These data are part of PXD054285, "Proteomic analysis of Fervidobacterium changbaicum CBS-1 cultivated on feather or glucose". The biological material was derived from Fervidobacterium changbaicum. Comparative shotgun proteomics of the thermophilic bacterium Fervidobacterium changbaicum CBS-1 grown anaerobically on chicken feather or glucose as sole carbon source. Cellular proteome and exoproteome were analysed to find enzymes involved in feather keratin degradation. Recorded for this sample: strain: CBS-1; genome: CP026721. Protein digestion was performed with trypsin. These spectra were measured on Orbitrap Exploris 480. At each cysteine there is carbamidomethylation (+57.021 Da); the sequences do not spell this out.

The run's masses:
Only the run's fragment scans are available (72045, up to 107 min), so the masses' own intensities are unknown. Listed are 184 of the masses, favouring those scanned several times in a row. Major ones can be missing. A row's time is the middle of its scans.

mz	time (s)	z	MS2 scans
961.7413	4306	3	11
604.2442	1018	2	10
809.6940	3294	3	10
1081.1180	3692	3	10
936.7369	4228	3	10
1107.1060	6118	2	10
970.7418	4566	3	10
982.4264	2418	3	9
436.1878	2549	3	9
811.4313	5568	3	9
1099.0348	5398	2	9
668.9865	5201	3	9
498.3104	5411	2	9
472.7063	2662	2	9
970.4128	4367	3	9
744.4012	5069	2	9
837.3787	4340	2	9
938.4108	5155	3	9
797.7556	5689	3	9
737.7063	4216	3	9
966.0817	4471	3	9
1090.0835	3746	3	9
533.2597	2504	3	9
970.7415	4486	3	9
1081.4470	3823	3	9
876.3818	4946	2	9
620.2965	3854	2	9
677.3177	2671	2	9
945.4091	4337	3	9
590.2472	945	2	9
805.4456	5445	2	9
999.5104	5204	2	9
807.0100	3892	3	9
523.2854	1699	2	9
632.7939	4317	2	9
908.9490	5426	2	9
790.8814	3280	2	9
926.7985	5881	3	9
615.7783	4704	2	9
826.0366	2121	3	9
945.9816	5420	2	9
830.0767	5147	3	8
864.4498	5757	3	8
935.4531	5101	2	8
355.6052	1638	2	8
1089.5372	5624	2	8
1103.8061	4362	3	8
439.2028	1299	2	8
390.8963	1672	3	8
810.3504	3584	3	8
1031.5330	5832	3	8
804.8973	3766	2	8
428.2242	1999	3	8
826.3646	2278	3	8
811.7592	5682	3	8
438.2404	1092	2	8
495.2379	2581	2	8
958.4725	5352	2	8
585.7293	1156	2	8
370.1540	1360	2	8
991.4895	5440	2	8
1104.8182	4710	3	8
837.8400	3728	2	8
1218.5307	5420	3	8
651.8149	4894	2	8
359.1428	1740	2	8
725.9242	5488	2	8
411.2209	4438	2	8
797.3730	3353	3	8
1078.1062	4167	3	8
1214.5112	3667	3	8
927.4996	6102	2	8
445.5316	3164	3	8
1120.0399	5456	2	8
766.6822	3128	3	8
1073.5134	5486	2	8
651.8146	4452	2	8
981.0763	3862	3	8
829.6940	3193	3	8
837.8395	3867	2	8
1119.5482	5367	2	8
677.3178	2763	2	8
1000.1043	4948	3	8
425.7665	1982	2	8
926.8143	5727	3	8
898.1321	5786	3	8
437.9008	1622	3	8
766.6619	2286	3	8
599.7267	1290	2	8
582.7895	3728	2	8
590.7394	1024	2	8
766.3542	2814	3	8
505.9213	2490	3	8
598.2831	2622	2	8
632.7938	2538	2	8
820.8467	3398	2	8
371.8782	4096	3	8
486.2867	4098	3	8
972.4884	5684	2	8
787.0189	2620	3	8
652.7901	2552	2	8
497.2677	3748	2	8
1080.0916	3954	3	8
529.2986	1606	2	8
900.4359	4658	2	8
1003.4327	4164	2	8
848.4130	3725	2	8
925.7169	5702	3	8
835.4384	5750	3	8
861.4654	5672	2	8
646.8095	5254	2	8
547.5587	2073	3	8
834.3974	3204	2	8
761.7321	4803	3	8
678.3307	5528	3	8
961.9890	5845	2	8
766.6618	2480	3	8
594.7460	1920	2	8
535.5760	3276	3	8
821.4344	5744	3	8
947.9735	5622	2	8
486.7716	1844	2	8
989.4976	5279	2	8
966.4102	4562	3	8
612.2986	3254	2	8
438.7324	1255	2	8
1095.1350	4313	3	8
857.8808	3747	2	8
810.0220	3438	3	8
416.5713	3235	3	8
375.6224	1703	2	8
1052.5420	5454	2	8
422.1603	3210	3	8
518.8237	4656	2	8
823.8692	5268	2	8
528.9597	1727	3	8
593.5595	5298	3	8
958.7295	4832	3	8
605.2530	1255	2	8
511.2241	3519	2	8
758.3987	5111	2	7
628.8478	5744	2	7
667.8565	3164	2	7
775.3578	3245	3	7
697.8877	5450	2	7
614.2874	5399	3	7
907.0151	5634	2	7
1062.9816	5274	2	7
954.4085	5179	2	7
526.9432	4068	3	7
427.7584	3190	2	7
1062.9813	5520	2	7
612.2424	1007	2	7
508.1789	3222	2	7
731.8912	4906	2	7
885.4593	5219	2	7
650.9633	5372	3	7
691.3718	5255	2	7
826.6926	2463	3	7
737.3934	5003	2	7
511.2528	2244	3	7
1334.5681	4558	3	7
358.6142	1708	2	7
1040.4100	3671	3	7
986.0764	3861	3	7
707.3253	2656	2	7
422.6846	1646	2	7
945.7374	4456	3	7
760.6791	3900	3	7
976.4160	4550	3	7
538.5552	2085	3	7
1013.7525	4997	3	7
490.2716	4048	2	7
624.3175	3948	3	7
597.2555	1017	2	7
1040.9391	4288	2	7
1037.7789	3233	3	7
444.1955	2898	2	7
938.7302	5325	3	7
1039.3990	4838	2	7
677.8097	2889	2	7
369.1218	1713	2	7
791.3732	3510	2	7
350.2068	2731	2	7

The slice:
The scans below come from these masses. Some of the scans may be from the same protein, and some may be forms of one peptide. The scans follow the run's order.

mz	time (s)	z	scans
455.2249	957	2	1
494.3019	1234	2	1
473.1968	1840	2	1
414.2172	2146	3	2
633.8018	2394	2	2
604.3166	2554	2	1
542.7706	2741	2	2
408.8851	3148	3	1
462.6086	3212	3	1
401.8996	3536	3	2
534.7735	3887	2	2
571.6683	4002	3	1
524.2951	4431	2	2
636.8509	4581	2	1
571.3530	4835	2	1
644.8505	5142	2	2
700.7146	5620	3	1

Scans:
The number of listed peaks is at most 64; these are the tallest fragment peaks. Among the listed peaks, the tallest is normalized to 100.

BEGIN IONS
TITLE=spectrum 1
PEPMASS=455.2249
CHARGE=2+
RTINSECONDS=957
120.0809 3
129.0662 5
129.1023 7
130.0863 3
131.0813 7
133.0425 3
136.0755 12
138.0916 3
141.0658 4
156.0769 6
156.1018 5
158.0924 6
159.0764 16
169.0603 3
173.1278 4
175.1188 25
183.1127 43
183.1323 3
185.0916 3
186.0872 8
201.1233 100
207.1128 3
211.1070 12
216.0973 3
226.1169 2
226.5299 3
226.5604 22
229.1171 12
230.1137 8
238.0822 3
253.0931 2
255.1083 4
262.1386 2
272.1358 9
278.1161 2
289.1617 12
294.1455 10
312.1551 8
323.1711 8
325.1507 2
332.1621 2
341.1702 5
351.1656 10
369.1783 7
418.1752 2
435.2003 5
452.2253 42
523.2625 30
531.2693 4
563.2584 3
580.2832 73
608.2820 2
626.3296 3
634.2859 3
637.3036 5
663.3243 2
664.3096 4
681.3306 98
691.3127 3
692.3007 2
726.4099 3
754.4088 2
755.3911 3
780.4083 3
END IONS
Peak annotations:
y_1 +R: 175.1188
y_2 +N: 289.1617
y_3 +Y: 452.2253
y_4 +A: 523.2625
y_5 +G: 580.2832
y_6 +T: 681.3306
y_6^2+: 341.1702
b_2 +EV: 229.1171
y_1-17: 158.0924
y_2-17: 272.1358
y_3-17: 435.2003
y_5-17: 563.2584
y_6-18: 663.3243
y_6-17: 664.3096
y_6-18^2+: 332.1621
b_2-18: 211.1070
b_3-18: 312.1551
b_4-18: 369.1783
a_2: 201.1233
int(GA): 129.0662
int(TG-28): 131.0813
int(TG-18): 141.0658
int(TG): 159.0764
int(TGA): 230.1137
immonium Y: 136.0755
Leading candidate: EVTGAYNR
Confidence in the match: high, 99%
From: Response regulator (CBS1_04170, A0ABX5QRE2)

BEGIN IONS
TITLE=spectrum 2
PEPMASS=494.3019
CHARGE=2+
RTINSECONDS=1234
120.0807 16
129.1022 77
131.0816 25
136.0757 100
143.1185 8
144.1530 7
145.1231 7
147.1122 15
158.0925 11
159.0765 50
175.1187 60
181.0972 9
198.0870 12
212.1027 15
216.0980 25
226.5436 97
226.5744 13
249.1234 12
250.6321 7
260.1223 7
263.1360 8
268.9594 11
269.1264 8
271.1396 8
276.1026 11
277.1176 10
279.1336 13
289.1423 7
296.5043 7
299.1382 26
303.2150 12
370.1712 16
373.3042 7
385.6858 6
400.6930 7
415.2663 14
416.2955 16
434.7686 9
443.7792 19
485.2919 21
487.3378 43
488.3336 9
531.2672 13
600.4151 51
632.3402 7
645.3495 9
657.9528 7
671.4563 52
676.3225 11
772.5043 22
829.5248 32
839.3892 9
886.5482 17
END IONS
Peak annotations:
y_1 +R: 175.1187
y_2 +K: 303.2150
y_3 +L: 416.2955
y_4 +A: 487.3378
y_5 +L: 600.4151
y_6 +A: 671.4563
y_7 +T: 772.5043
y_8 +G: 829.5248
y_8^2+: 415.2663
y_9 +G: 886.5482
y_9^2+: 443.7792
b_2 +TG: 159.0765
b_3 +G: 216.0980
y_1-17: 158.0925
y_9-18^2+: 434.7686
b_3-18: 198.0870
b_4-18: 299.1382
b_5-18: 370.1712
a_2: 131.0816
precursor-18^2+: 485.2919
Leading candidate: TGGTALALKR
Confidence in the match: high, 99%
From: Adenine phosphoribosyltransferase (apt, A0AAE5XDA1)

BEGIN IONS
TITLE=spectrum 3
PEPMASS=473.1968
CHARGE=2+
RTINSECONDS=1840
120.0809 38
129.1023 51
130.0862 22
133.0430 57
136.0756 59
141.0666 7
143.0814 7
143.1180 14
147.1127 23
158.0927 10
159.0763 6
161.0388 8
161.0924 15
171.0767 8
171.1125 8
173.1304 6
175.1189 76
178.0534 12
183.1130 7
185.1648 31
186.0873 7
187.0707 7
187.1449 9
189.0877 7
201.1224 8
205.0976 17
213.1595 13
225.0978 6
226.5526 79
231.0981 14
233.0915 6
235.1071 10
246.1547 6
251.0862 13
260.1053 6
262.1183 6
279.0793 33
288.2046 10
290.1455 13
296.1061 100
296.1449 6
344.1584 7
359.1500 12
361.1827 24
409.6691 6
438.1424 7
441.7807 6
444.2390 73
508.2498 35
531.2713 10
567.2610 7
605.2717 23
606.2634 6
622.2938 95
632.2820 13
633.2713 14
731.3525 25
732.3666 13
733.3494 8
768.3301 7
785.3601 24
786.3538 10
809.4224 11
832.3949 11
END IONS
Peak annotations:
y_1 +R: 175.1189
y_2 +D: 290.1455
y_3 +A: 361.1827
y_4 +F: 508.2498
y_5 +N: 622.2938
y_6 +Y: 785.3601
b_3 +CYN: 438.1424
y_1-17: 158.0927
y_3-17: 344.1584
y_5-17: 605.2717
y_6-17: 768.3301
a_1: 133.0430
a_2: 296.1061
int(AD-28): 159.0763
int(AD): 187.0707
int(NF): 262.1183
immonium F: 120.0809
immonium Y: 136.0756
Leading candidate: CYNFADR
Confidence in the match: high, 99%
From: Response regulator (CBS1_04170, A0ABX5QRE2)

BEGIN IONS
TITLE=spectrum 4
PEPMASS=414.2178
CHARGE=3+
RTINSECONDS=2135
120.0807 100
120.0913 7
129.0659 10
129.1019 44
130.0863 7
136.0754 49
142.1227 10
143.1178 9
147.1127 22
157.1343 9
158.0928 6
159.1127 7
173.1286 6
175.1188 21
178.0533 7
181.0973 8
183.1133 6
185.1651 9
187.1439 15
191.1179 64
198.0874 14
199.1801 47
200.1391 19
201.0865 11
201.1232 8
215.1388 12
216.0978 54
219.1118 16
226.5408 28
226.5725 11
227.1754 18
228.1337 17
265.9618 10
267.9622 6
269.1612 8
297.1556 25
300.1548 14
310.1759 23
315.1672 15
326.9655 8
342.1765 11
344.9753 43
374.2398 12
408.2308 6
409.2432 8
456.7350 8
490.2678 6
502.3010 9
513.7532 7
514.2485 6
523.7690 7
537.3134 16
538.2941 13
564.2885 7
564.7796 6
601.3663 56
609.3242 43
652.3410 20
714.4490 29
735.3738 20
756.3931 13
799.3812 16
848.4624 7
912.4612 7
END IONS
Peak annotations:
y_1 +R: 175.1188
y_4 +FSK: 537.3134
y_4^2+: 269.1612
y_5 +D: 652.3410
y_6 +M[+15.9949]: 799.3812
y_7 +L: 912.4612
y_7^2+: 456.7350
y_8^2+ +N: 513.7532
b_2 +IT: 215.1388
y_1-17: 158.0928
y_6-64: 735.3738
y_7-64: 848.4624
a_2: 187.1439
immonium F: 120.0807
Leading candidate: ITNLM[+15.9949]DFSKR
Confidence in the match: high, 99%
From: Response regulator (CBS1_04170, A0ABX5QRE2)

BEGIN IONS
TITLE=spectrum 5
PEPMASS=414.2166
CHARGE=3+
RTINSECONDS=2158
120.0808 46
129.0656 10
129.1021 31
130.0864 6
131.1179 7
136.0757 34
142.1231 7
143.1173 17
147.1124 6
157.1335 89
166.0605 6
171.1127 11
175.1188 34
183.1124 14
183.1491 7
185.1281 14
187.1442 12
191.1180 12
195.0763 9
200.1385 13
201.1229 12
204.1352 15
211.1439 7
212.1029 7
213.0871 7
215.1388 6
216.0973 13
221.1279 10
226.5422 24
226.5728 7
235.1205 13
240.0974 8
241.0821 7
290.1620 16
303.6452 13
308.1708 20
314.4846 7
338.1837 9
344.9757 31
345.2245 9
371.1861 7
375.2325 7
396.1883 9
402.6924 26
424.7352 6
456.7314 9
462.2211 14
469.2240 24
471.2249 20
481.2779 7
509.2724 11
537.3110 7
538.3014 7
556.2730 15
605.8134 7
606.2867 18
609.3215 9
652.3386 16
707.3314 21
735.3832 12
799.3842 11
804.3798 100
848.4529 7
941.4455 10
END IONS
Same precursor as scan 4 and at about the same time. The peaks in common include scan 4's b_2, y_1, y_4, y_5, y_6 and y_7^2+.
Peak annotations:
y_1 +R: 175.1188
y_4 +FSK: 537.3110
y_5 +D: 652.3386
y_6 +M[+15.9949]: 799.3842
y_7^2+ +L: 456.7314
b_2 +IT: 215.1388
y_7-64^2+: 424.7352
a_2: 187.1442
immonium F: 120.0808
Leading candidate: ITNLM[+15.9949]DFSKR
Confidence in the match: fairly high, 90%
From: Response regulator (CBS1_04170, A0ABX5QRE2)

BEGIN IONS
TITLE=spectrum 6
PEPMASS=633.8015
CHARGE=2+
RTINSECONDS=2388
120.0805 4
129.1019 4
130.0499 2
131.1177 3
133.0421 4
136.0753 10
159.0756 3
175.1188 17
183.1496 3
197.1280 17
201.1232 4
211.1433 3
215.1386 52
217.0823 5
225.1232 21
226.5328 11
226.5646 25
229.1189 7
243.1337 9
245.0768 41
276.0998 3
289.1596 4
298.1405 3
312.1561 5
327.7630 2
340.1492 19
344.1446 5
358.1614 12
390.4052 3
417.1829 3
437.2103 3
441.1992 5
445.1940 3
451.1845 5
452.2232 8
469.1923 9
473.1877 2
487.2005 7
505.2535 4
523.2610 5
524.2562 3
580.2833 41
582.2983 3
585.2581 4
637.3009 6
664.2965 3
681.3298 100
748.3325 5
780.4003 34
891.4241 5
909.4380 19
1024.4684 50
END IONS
Relative to scan 1, this peptide measures about 357.15 Da heavier. Shared peaks include that scan's y_1, y_2, y_3, y_4, y_5 and y_6.
Peak annotations:
y_1 +R: 175.1188
y_2 +N: 289.1596
y_3 +Y: 452.2232
y_4 +A: 523.2610
y_5 +G: 580.2833
y_6 +T: 681.3298
y_7 +V: 780.4003
y_8 +E: 909.4380
y_9 +D: 1024.4684
b_2 +EL: 243.1337
b_3 +D: 358.1614
b_4 +E: 487.2005
y_4-18: 505.2535
y_6-17: 664.2965
y_8-18: 891.4241
b_2-18: 225.1232
b_3-18: 340.1492
b_4-18: 469.1923
a_2: 215.1386
int(TG): 159.0756
int(VT): 201.1232
int(DE-28): 217.0823
int(LD): 229.1189
int(DE): 245.0768
int(DEV): 344.1446
int(DEVT): 445.1940
immonium Y: 136.0753
Leading candidate: ELDEVTGAYNR
Confidence in the match: high, 99%
From: Response regulator (CBS1_04170, A0ABX5QRE2)

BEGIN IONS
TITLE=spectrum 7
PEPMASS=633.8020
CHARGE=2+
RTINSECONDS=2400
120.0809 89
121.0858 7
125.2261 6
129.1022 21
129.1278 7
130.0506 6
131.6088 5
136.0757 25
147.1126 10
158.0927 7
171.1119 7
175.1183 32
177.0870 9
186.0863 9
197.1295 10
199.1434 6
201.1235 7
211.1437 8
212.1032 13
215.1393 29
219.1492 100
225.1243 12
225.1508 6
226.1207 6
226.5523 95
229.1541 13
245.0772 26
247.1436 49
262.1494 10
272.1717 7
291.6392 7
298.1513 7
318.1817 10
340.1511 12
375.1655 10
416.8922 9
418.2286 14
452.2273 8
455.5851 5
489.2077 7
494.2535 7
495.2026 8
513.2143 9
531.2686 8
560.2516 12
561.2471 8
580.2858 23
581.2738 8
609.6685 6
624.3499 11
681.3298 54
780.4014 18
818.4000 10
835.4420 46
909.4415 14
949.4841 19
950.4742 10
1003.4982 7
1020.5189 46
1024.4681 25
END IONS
Same precursor as scan 6 and at about the same time. Shared peaks include that scan's y_1, y_3, y_5, y_6, y_7, y_8 and y_9.
Peak annotations:
y_1 +R: 175.1183
y_3 +YN: 452.2273
y_5 +GA: 580.2858
y_6 +T: 681.3298
y_7 +V: 780.4014
y_8 +E: 909.4415
y_9 +D: 1024.4681
y_1-17: 158.0927
b_2-18: 225.1243
b_3-18: 340.1511
a_2: 215.1393
immonium Y: 136.0757
Leading candidate: ELDEVTGAYNR
Confidence in the match: high, 99%
From: Response regulator (CBS1_04170, A0ABX5QRE2)

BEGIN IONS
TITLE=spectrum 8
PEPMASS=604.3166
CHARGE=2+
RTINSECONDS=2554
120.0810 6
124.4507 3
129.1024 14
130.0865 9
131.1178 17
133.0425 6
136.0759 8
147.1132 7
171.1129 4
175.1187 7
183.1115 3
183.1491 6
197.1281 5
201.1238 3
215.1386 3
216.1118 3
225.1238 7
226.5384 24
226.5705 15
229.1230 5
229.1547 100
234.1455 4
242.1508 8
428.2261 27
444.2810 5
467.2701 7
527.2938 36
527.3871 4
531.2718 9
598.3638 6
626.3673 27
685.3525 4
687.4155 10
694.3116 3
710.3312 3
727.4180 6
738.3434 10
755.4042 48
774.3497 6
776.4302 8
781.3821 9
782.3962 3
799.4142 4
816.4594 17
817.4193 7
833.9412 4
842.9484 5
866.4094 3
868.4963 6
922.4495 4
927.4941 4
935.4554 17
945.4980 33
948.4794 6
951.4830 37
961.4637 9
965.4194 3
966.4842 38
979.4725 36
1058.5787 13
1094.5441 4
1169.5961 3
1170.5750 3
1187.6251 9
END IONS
Peak annotations: no ion series assigned
Leading candidate: unidentified

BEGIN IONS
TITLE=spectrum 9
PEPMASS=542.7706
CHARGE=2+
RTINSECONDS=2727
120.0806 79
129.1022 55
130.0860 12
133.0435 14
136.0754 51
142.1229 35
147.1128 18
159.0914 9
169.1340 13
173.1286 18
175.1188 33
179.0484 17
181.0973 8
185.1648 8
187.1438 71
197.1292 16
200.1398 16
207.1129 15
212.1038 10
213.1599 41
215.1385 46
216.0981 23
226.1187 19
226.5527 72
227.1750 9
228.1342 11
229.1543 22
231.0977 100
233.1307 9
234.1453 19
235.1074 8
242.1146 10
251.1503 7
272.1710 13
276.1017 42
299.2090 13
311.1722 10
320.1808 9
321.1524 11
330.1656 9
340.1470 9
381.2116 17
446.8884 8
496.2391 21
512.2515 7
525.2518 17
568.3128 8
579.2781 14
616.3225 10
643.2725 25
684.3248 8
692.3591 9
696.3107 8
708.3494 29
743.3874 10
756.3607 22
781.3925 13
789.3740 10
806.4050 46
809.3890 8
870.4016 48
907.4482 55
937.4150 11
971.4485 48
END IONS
Against scan 5, the neutral mass is about 156.10 Da lighter. The peaks in common include that scan's b_2. Moved by the same mass: scan 5's y_4 to 381.2116 (y_3 here), y_5 to 496.2391 (y_4 here), y_6 to 643.2725 (y_5 here).
Peak annotations:
y_1 +K: 147.1128
y_2 +S: 234.1453
y_3 +F: 381.2116
y_4 +D: 496.2391
y_5 +M[+15.9949]: 643.2725
y_6 +L: 756.3607
y_7 +N: 870.4016
y_8 +T: 971.4485
b_2 +IT: 215.1385
y_1-18: 129.1022
y_1-17: 130.0860
y_5-64: 579.2781
y_6-64: 692.3591
y_7-64: 806.4050
y_8-64: 907.4482
b_2-18: 197.1292
b_3-18: 311.1722
a_2: 187.1438
immonium F: 120.0806
Leading candidate: ITNLM[+15.9949]DFSK
Confidence in the match: high, 99%
From: Response regulator (CBS1_04170, A0ABX5QRE2)

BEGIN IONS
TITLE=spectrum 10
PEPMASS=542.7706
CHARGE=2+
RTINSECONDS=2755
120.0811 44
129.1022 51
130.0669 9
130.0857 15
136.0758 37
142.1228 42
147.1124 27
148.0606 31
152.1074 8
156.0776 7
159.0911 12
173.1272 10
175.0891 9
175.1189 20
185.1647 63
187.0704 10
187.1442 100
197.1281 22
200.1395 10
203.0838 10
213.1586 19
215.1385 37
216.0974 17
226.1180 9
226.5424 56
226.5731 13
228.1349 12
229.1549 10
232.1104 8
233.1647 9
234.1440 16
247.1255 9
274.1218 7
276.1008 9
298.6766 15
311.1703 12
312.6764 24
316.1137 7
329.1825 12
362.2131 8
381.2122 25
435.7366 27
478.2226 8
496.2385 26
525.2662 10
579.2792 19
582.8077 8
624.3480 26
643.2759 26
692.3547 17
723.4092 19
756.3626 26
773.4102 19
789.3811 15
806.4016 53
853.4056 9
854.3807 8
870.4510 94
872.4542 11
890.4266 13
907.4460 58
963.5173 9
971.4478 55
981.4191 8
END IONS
The same precursor as scan 9 and at about the same time. Recurring here: that scan's b_2, y_1, y_2, y_3, y_4, y_5, y_6 and y_8.
Peak annotations:
y_1 +K: 147.1124
y_2 +S: 234.1440
y_3 +F: 381.2122
y_4 +D: 496.2385
y_5 +M[+15.9949]: 643.2759
y_6 +L: 756.3626
y_8 +TN: 971.4478
b_2 +IT: 215.1385
b_3 +N: 329.1825
y_1-18: 129.1022
y_1-17: 130.0857
y_5-64: 579.2792
y_6-64: 692.3547
y_7-64: 806.4016
y_8-64: 907.4460
b_2-18: 197.1281
b_3-18: 311.1703
a_2: 187.1442
immonium F: 120.0811
Leading candidate: ITNLM[+15.9949]DFSK
Confidence in the match: high, 99%
From: Response regulator (CBS1_04170, A0ABX5QRE2)

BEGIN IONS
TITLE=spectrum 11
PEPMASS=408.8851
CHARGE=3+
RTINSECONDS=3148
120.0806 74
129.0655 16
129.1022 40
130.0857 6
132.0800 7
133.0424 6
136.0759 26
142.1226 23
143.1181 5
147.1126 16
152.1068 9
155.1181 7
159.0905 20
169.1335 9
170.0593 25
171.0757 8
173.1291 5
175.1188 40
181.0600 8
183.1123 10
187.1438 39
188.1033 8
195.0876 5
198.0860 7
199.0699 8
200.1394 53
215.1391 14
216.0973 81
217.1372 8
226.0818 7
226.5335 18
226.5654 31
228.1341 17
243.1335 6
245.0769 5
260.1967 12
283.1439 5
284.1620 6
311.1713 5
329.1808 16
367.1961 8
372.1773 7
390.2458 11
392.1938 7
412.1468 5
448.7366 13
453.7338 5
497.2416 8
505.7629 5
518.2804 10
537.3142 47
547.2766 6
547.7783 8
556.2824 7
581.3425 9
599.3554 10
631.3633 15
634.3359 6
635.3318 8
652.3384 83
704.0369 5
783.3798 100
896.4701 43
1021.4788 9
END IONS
Compared with scan 5, this peptide measures about 15.99 Da lighter. Recurring here: scan 5's b_2, y_1, y_4 and y_5. Moved by the same mass, divided by the ion's charge: that scan's y_6 to 783.3798, y_7^2+ to 448.7366.
Peak annotations:
y_1 +R: 175.1188
y_3 +SK: 390.2458
y_4 +F: 537.3142
y_5 +D: 652.3384
y_6 +M: 783.3798
y_6^2+: 392.1938
y_7 +L: 896.4701
y_7^2+: 448.7366
y_8^2+ +N: 505.7629
y_9^2+ +T: 556.2824
b_2 +IT: 215.1391
b_3 +N: 329.1808
y_5-18: 634.3359
y_8-17^2+: 497.2416
y_9-18^2+: 547.2766
b_3-18: 311.1713
a_2: 187.1438
int(TN-28): 188.1033
int(TN-18): 198.0860
int(NL-28): 200.1394
int(TN): 216.0973
int(NL): 228.1341
immonium F: 120.0806
y_9-18^2+ M+1: 547.7783
Leading candidate: ITNLMDFSKR
Confidence in the match: high, 99%
From: Response regulator (CBS1_04170, A0ABX5QRE2)

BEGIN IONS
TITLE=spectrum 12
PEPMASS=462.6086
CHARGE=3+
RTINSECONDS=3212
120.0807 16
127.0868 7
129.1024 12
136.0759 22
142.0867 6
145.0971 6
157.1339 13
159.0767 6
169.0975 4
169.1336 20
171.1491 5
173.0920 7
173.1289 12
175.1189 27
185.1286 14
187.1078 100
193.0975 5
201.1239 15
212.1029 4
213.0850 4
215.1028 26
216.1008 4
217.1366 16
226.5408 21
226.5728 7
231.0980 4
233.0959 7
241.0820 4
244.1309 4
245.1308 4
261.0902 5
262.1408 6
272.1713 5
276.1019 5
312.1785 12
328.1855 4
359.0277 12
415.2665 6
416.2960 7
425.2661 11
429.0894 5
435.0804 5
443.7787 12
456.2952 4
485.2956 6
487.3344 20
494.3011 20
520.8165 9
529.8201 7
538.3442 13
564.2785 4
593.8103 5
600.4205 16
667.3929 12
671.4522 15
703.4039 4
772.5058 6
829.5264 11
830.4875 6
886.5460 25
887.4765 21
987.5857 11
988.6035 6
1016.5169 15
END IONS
Against scan 2, this peptide measures about 398.21 Da heavier. The peaks in common include that scan's y_4, y_5, y_6, y_7, y_8, y_8^2+, y_9 and y_9^2+.
Peak annotations:
y_1 +R: 175.1189
y_3 +LK: 416.2960
y_4 +A: 487.3344
y_5 +L: 600.4205
y_6 +A: 671.4522
y_7 +T: 772.5058
y_8 +G: 829.5264
y_8^2+: 415.2665
y_9 +G: 886.5460
y_9^2+: 443.7787
y_10 +T: 987.5857
y_10^2+: 494.3011
y_11^2+ +A: 529.8201
b_2 +DV: 215.1028
b_3 +L: 328.1855
y_10-18^2+: 485.2956
y_11-18^2+: 520.8165
a_2: 187.1078
int(AT-28): 145.0971
int(LA-28): 157.1339
int(TG): 159.0767
int(AT): 173.0920
int(LA): 185.1286
Leading candidate: DVLATGGTALALKR
Confidence in the match: high, 99%
From: Adenine phosphoribosyltransferase (apt, A0AAE5XDA1)

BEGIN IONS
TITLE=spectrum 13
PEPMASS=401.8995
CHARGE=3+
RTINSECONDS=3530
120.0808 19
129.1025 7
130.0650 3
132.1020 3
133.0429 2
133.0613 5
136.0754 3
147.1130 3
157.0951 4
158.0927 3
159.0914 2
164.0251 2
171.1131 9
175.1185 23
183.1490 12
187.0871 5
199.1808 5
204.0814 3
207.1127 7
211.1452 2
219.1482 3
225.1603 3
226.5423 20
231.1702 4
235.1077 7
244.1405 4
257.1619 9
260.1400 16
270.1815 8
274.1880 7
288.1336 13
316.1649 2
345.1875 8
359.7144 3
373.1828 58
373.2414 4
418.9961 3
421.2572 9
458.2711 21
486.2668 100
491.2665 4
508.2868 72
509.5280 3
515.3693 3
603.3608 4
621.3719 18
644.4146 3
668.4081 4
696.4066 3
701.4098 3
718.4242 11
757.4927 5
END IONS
Peak annotations:
y_1 +R: 175.1185
y_2 +V: 274.1880
y_3 +F: 421.2572
y_4 +S: 508.2868
y_5 +L: 621.3719
y_6 +P: 718.4242
y_6^2+: 359.7144
b_2 +RS: 244.1405
b_3 +E: 373.1828
b_4 +L: 486.2668
b_6 +PL: 696.4066
y_1-17: 158.0927
y_2-17: 257.1619
y_5-18: 603.3608
a_3: 345.1875
a_4: 458.2711
a_6: 668.4081
int(LP-28): 183.1490
int(SF-28): 207.1127
int(LP): 211.1452
int(SF): 235.1077
immonium F: 120.0808
Leading candidate: RSELPLSFVR
Confidence in the match: high, 99%
From: Response regulator (CBS1_04170, A0ABX5QRE2)

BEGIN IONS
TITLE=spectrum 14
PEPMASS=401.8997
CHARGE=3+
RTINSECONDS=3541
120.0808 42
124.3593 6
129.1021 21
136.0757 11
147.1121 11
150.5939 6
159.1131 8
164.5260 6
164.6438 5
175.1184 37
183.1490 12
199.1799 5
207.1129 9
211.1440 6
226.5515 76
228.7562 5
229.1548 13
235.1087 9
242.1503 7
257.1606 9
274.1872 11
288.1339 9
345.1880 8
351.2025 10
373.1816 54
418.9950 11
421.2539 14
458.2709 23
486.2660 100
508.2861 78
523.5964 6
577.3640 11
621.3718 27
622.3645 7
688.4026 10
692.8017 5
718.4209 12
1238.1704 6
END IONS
Same precursor as scan 13 and at about the same time. Recurring here: that scan's b_3, b_4, y_1, y_2, y_3, y_4, y_5 and y_6.
Peak annotations:
y_1 +R: 175.1184
y_2 +V: 274.1872
y_3 +F: 421.2539
y_4 +S: 508.2861
y_5 +L: 621.3718
y_6 +P: 718.4209
b_3 +RSE: 373.1816
b_4 +L: 486.2660
y_2-17: 257.1606
y_6-17^2+: 351.2025
a_3: 345.1880
a_4: 458.2709
int(LP-28): 183.1490
int(SF-28): 207.1129
int(LP): 211.1440
int(SF): 235.1087
immonium F: 120.0808
Leading candidate: RSELPLSFVR
Confidence in the match: high, 99%
From: Response regulator (CBS1_04170, A0ABX5QRE2)

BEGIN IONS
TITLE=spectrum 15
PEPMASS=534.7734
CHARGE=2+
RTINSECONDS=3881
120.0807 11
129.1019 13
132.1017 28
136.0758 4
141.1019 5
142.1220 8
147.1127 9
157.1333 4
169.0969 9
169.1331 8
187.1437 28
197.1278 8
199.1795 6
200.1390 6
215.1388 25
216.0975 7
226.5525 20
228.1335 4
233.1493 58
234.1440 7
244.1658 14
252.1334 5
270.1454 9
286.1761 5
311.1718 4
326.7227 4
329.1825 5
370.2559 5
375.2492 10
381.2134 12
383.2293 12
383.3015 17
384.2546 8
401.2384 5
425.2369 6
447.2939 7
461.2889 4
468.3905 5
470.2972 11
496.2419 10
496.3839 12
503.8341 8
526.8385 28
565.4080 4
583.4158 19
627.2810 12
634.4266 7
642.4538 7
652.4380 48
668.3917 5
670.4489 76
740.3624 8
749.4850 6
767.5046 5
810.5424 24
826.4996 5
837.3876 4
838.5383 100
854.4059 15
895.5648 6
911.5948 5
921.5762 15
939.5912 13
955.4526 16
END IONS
Relative to scan 9, the neutral mass is about 15.99 Da lighter. Shared peaks include scan 9's b_2, y_1, y_2, y_3 and y_4. Shifted by that mass: that scan's y_5 to 627.2810, y_6 to 740.3624, y_7 to 854.4059, y_8 to 955.4526.
Peak annotations:
y_1 +K: 147.1127
y_2 +S: 234.1440
y_3 +F: 381.2134
y_4 +D: 496.2419
y_5 +M: 627.2810
y_6 +L: 740.3624
y_7 +N: 854.4059
y_8 +T: 955.4526
b_2 +IT: 215.1388
b_3 +N: 329.1825
y_1-18: 129.1019
y_7-17: 837.3876
b_2-18: 197.1278
b_3-18: 311.1718
b_4-17: 425.2369
a_2: 187.1437
immonium F: 120.0807
Leading candidate: ITNLMDFSK
Confidence in the match: high, 99%
From: Response regulator (CBS1_04170, A0ABX5QRE2)

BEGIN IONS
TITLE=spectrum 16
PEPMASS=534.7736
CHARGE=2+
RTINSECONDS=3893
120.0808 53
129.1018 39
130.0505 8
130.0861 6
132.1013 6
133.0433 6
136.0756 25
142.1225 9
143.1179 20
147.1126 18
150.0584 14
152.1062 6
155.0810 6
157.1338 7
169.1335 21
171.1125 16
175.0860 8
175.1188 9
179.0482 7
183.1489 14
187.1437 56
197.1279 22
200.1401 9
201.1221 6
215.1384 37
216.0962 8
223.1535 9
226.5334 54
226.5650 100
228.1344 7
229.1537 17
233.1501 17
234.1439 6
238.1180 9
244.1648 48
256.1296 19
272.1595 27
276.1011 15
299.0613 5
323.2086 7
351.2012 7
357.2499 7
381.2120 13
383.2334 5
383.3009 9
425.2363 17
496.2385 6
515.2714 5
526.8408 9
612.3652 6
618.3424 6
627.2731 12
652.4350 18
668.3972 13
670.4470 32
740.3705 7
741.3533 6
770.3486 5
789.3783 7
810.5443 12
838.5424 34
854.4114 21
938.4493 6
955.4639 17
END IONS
Same precursor as scan 15 and at about the same time. The peaks in common include that scan's b_2, y_1, y_2, y_3, y_4, y_5 and y_7.
Peak annotations:
y_1 +K: 147.1126
y_2 +S: 234.1439
y_3 +F: 381.2120
y_4 +D: 496.2385
y_5 +M: 627.2731
y_7 +NL: 854.4114
b_2 +IT: 215.1384
y_1-18: 129.1018
y_1-17: 130.0861
b_2-18: 197.1279
b_4-17: 425.2363
a_2: 187.1437
immonium F: 120.0808
Leading candidate: ITNLMDFSK
Confidence in the match: high, 99%
From: Response regulator (CBS1_04170, A0ABX5QRE2)

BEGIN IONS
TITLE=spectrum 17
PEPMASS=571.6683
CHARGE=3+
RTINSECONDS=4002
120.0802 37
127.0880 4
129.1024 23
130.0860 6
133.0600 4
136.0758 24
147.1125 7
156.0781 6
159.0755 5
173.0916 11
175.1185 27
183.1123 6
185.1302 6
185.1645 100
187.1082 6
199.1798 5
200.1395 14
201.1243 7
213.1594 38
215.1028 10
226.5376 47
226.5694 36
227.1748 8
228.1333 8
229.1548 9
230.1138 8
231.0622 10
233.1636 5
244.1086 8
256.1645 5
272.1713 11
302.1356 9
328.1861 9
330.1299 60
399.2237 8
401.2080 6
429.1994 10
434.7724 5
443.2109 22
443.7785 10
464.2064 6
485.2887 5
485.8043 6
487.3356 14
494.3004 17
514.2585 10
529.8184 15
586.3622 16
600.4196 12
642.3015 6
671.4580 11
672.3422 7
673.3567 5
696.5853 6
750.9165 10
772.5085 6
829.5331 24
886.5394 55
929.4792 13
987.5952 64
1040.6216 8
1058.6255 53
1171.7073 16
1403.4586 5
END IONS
Compared with scan 12, this peptide measures about 327.18 Da heavier. Recurring here: scan 12's y_6, y_7, y_8, y_9, y_9^2+, y_10, y_10^2+ and y_11^2+.
Peak annotations:
y_1 +R: 175.1185
y_4 +ALK: 487.3356
y_5 +L: 600.4196
y_6 +A: 671.4580
y_7 +T: 772.5085
y_8 +G: 829.5331
y_9 +G: 886.5394
y_9^2+: 443.7785
y_10 +T: 987.5952
y_10^2+: 494.3004
y_11 +A: 1058.6255
y_11^2+: 529.8184
y_12 +L: 1171.7073
y_12^2+: 586.3622
y_15^2+ +DDV: 750.9165
b_2 +IV: 213.1594
b_3 +D: 328.1861
b_4 +D: 443.2109
y_3-17^2+: 200.1395
y_9-18^2+: 434.7724
y_10-18^2+: 485.2887
y_11-18: 1040.6216
a_2: 185.1645
int(TG): 159.0755
int(AT): 173.0916
int(LA): 185.1302
int(VD-28): 187.1082
int(VD): 215.1028
int(ATG): 230.1138
int(DD): 231.0622
int(ALA): 256.1645
int(VDD): 330.1299
int(DVLA): 399.2237
int(VDDV): 429.1994
Leading candidate: IVDDVLATGGTALALKR
Confidence in the match: high, 99%
From: Adenine phosphoribosyltransferase (apt, A0AAE5XDA1)

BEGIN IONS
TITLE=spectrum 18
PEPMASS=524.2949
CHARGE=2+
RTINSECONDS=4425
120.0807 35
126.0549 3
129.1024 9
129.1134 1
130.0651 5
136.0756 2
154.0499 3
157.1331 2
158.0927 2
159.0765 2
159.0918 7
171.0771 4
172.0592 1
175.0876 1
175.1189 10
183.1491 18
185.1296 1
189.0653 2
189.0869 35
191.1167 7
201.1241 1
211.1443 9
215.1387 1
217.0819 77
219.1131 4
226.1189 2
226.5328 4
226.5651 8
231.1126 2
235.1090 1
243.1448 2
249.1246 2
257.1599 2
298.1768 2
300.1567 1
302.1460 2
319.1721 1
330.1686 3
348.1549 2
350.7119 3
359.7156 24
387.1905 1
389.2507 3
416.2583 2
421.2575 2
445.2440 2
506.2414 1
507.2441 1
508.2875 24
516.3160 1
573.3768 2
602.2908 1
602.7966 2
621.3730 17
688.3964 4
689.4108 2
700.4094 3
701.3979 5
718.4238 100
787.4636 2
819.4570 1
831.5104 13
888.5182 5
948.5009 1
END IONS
Against scan 13, the neutral mass is about 156.10 Da lighter. The peaks in common include that scan's y_1, y_3, y_4, y_5, y_6 and y_6^2+. Shifted by that mass: that scan's b_3 to 217.0819 (b_2 here), b_4 to 330.1686 (b_3 here).
Peak annotations:
y_1 +R: 175.1189
y_3 +FV: 421.2575
y_4 +S: 508.2875
y_5 +L: 621.3730
y_6 +P: 718.4238
y_6^2+: 359.7156
y_7 +L: 831.5104
y_7^2+: 416.2583
b_2 +SE: 217.0819
b_3 +L: 330.1686
y_1-17: 158.0927
y_2-17: 257.1599
y_6-18: 700.4094
y_6-17: 701.3979
y_6-18^2+: 350.7119
a_2: 189.0869
int(LP-28): 183.1491
int(LS): 201.1241
int(LP): 211.1443
int(SF): 235.1090
int(PLS): 298.1768
int(PLSF): 445.2440
immonium F: 120.0807
immonium R: 129.1134
Leading candidate: SELPLSFVR
Confidence in the match: high, 99%
From: Response regulator (CBS1_04170, A0ABX5QRE2)
Probable co-eluting peptide: FAEFWTVDAINKK/3 at m/z 523.61, with b_2 219.1131, b_3 348.1549, y_3 389.2507, y_6 688.3964, y_7 787.4636, y_8 888.5182

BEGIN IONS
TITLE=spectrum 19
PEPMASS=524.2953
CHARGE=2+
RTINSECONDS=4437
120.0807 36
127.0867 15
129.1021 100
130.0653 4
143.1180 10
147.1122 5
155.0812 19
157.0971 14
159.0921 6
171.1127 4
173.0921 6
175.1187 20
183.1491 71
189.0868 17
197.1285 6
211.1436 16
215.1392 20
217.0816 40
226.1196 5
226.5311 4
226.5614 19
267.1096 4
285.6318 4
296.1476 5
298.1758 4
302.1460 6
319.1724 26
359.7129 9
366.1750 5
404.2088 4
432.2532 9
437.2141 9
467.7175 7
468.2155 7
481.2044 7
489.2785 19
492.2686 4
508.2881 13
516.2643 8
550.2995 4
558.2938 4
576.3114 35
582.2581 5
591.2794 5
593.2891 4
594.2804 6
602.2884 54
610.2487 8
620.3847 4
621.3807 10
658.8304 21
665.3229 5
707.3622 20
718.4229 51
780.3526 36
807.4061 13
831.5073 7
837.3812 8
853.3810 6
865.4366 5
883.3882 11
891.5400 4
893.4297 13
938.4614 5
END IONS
Same precursor as scan 18 and at about the same time. Shared peaks include that scan's b_2, y_1, y_4, y_6, y_6^2+ and y_7.
Peak annotations:
y_1 +R: 175.1187
y_4 +SFV: 508.2881
y_6 +PL: 718.4229
y_6^2+: 359.7129
y_7 +L: 831.5073
b_2 +SE: 217.0816
a_2: 189.0868
int(PLS): 298.1758
immonium F: 120.0807
Leading candidate: SELPLSFVR
Confidence in the match: fairly high, 95%
From: Response regulator (CBS1_04170, A0ABX5QRE2)

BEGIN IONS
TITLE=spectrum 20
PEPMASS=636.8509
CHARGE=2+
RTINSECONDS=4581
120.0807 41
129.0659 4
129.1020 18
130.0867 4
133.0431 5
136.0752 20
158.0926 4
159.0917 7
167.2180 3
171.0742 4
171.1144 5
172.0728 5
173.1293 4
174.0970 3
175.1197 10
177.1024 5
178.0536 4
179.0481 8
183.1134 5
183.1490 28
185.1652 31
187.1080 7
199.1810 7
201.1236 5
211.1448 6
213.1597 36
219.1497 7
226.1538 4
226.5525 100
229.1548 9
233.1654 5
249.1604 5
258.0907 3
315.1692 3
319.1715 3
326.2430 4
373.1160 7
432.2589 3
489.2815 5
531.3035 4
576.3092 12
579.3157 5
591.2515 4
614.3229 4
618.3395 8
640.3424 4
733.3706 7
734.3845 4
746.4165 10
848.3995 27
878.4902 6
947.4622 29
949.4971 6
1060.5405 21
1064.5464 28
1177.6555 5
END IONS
Peak annotations:
y_1 +R: 175.1197
y_4 +AVW: 531.3035
y_5 +S: 618.3395
y_6 +D: 733.3706
y_7 +D: 848.3995
y_8 +V: 947.4622
y_9 +I: 1060.5405
b_2 +VL: 213.1597
b_3 +I: 326.2430
y_1-17: 158.0926
a_2: 185.1652
immonium W: 159.0917
Leading candidate: VLIVDDSAVWR
Confidence in the match: high, 99%
From: Response regulator (CBS1_04170, A0ABX5QRE2)

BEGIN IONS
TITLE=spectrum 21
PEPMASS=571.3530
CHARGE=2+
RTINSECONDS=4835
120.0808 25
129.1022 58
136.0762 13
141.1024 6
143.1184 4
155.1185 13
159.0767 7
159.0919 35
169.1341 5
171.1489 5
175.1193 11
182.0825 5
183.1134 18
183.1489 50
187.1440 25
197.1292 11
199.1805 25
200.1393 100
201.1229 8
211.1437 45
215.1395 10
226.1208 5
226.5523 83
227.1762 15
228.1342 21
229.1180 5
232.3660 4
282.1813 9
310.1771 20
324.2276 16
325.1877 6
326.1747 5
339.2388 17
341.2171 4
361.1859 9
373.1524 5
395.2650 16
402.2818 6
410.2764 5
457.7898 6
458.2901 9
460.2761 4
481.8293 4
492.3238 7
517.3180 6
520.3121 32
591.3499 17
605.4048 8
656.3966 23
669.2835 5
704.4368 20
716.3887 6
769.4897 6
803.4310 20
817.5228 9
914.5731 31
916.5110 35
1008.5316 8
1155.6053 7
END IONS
Peak annotations:
y_1 +Y: 182.0825
y_2 +K: 310.1771
y_4 +PI: 520.3121
y_5 +A: 591.3499
y_6 +I: 704.4368
y_7 +I: 817.5228
y_8 +P: 914.5731
y_8^2+: 457.7898
b_2 +NL: 228.1342
b_3 +P: 325.1877
a_2: 200.1393
int(IAP): 282.1813
int(LPI): 324.2276
int(PIK): 339.2388
int(PIIA): 395.2650
int(APIK): 410.2764
int(PIIAPI): 605.4048
immonium Y: 136.0762
Leading candidate: NLPIIAPIKY
Confidence in the match: high, 99%
From: Adenine phosphoribosyltransferase (apt, A0AAE5XDA1)

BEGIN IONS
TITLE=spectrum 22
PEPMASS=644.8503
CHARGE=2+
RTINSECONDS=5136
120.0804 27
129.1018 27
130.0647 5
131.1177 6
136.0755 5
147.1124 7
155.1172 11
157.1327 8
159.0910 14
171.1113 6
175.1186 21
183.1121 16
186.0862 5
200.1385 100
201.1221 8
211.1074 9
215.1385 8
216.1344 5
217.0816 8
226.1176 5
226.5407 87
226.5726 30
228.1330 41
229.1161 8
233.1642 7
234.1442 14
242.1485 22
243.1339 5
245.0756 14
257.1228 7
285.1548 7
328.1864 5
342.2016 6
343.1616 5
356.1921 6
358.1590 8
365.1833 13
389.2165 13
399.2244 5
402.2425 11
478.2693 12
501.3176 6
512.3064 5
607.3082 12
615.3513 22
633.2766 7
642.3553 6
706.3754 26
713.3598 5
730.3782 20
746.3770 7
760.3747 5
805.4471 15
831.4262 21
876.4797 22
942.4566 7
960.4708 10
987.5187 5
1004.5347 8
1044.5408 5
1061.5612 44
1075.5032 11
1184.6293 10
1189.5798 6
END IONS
Peak annotations:
y_1 +K: 147.1124
y_2 +S: 234.1442
y_3 +M: 365.1833
y_4 +L: 478.2693
y_5 +E: 607.3082
y_6 +V: 706.3754
y_7 +V: 805.4471
y_8 +A: 876.4797
y_9 +Q: 1004.5347
y_10 +G: 1061.5612
b_2 +NL: 228.1330
b_3 +G: 285.1548
y_1-18: 129.1018
y_2-18: 216.1344
y_9-17: 987.5187
y_10-17: 1044.5408
b_2-17: 211.1074
a_2: 200.1385
int(GQA): 257.1228
int(VVE): 328.1864
int(VEL): 342.2016
int(GQAV): 356.1921
int(AVVE): 399.2244
Leading candidate: NLGQAVVELMSK
Confidence in the match: high, 99%
From: Response regulator (CBS1_04170, A0ABX5QRE2)

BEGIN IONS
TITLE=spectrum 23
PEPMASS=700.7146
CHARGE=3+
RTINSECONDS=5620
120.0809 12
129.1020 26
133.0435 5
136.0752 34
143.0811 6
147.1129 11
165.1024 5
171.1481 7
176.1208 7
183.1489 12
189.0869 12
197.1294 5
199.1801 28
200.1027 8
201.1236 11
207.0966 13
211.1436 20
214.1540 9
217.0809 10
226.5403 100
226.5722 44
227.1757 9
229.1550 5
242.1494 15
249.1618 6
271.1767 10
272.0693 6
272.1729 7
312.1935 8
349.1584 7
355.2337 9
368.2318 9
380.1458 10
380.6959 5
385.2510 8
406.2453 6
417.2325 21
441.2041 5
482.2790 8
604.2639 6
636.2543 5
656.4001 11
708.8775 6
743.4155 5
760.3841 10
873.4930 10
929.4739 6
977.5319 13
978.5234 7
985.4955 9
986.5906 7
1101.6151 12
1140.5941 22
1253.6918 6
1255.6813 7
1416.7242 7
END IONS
Peak annotations:
y_1 +K: 147.1129
y_3 +MK: 406.2453
y_8: 977.5319
y_9 +Y: 1140.5941
y_10 +I: 1253.6918
y_11^2+ +Y: 708.8775
b_2 +IL: 227.1757
b_3 +Q: 355.2337
y_1-18: 129.1020
a_2: 199.1801
int(SEY): 380.1458
immonium Y: 136.0752
Leading candidate: ILQLSEYIYDETLIMKK
Confidence in the match: high, 98%
From: Response regulator (CBS1_04170, A0ABX5QRE2)

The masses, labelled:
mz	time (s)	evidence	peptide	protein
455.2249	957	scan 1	EVTGAYNR	Response regulator (A0ABX5QRE2)
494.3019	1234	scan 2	TGGTALALKR	apt
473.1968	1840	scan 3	CYNFADR	Response regulator (A0ABX5QRE2)
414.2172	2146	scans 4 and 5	ITNLM[+15.9949]DFSKR	Response regulator (A0ABX5QRE2)
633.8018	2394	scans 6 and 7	ELDEVTGAYNR	Response regulator (A0ABX5QRE2)
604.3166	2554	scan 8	not assigned	-
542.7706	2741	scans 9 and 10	ITNLM[+15.9949]DFSK	Response regulator (A0ABX5QRE2)
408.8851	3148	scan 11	ITNLMDFSKR	Response regulator (A0ABX5QRE2)
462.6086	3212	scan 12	DVLATGGTALALKR	apt
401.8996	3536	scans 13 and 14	RSELPLSFVR	Response regulator (A0ABX5QRE2)
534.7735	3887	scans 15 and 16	ITNLMDFSK	Response regulator (A0ABX5QRE2)
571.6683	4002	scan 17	IVDDVLATGGTALALKR	apt
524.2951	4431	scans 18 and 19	SELPLSFVR	Response regulator (A0ABX5QRE2)
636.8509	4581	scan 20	VLIVDDSAVWR	Response regulator (A0ABX5QRE2)
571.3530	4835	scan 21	NLPIIAPIKY	apt
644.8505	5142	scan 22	NLGQAVVELMSK	Response regulator (A0ABX5QRE2)
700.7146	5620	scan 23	ILQLSEYIYDETLIMKK	Response regulator (A0ABX5QRE2)

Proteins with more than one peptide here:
- Scans 1, 3, 4, 5, 6, 7, 9, 10, 11, 13, 14, 15, 16, 18, 19, 20, 22 and 23: 10 peptides of Response regulator (CBS1_04170, A0ABX5QRE2). These scans cover residues 4-14, 159-175, 234-252, 300-310 and 317-335 of its 440 residues.
- Scans 2, 12, 17 and 21: 4 peptides of Adenine phosphoribosyltransferase (apt, A0AAE5XDA1). These scans cover residues 116-132 and 161-170 of its 170 residues.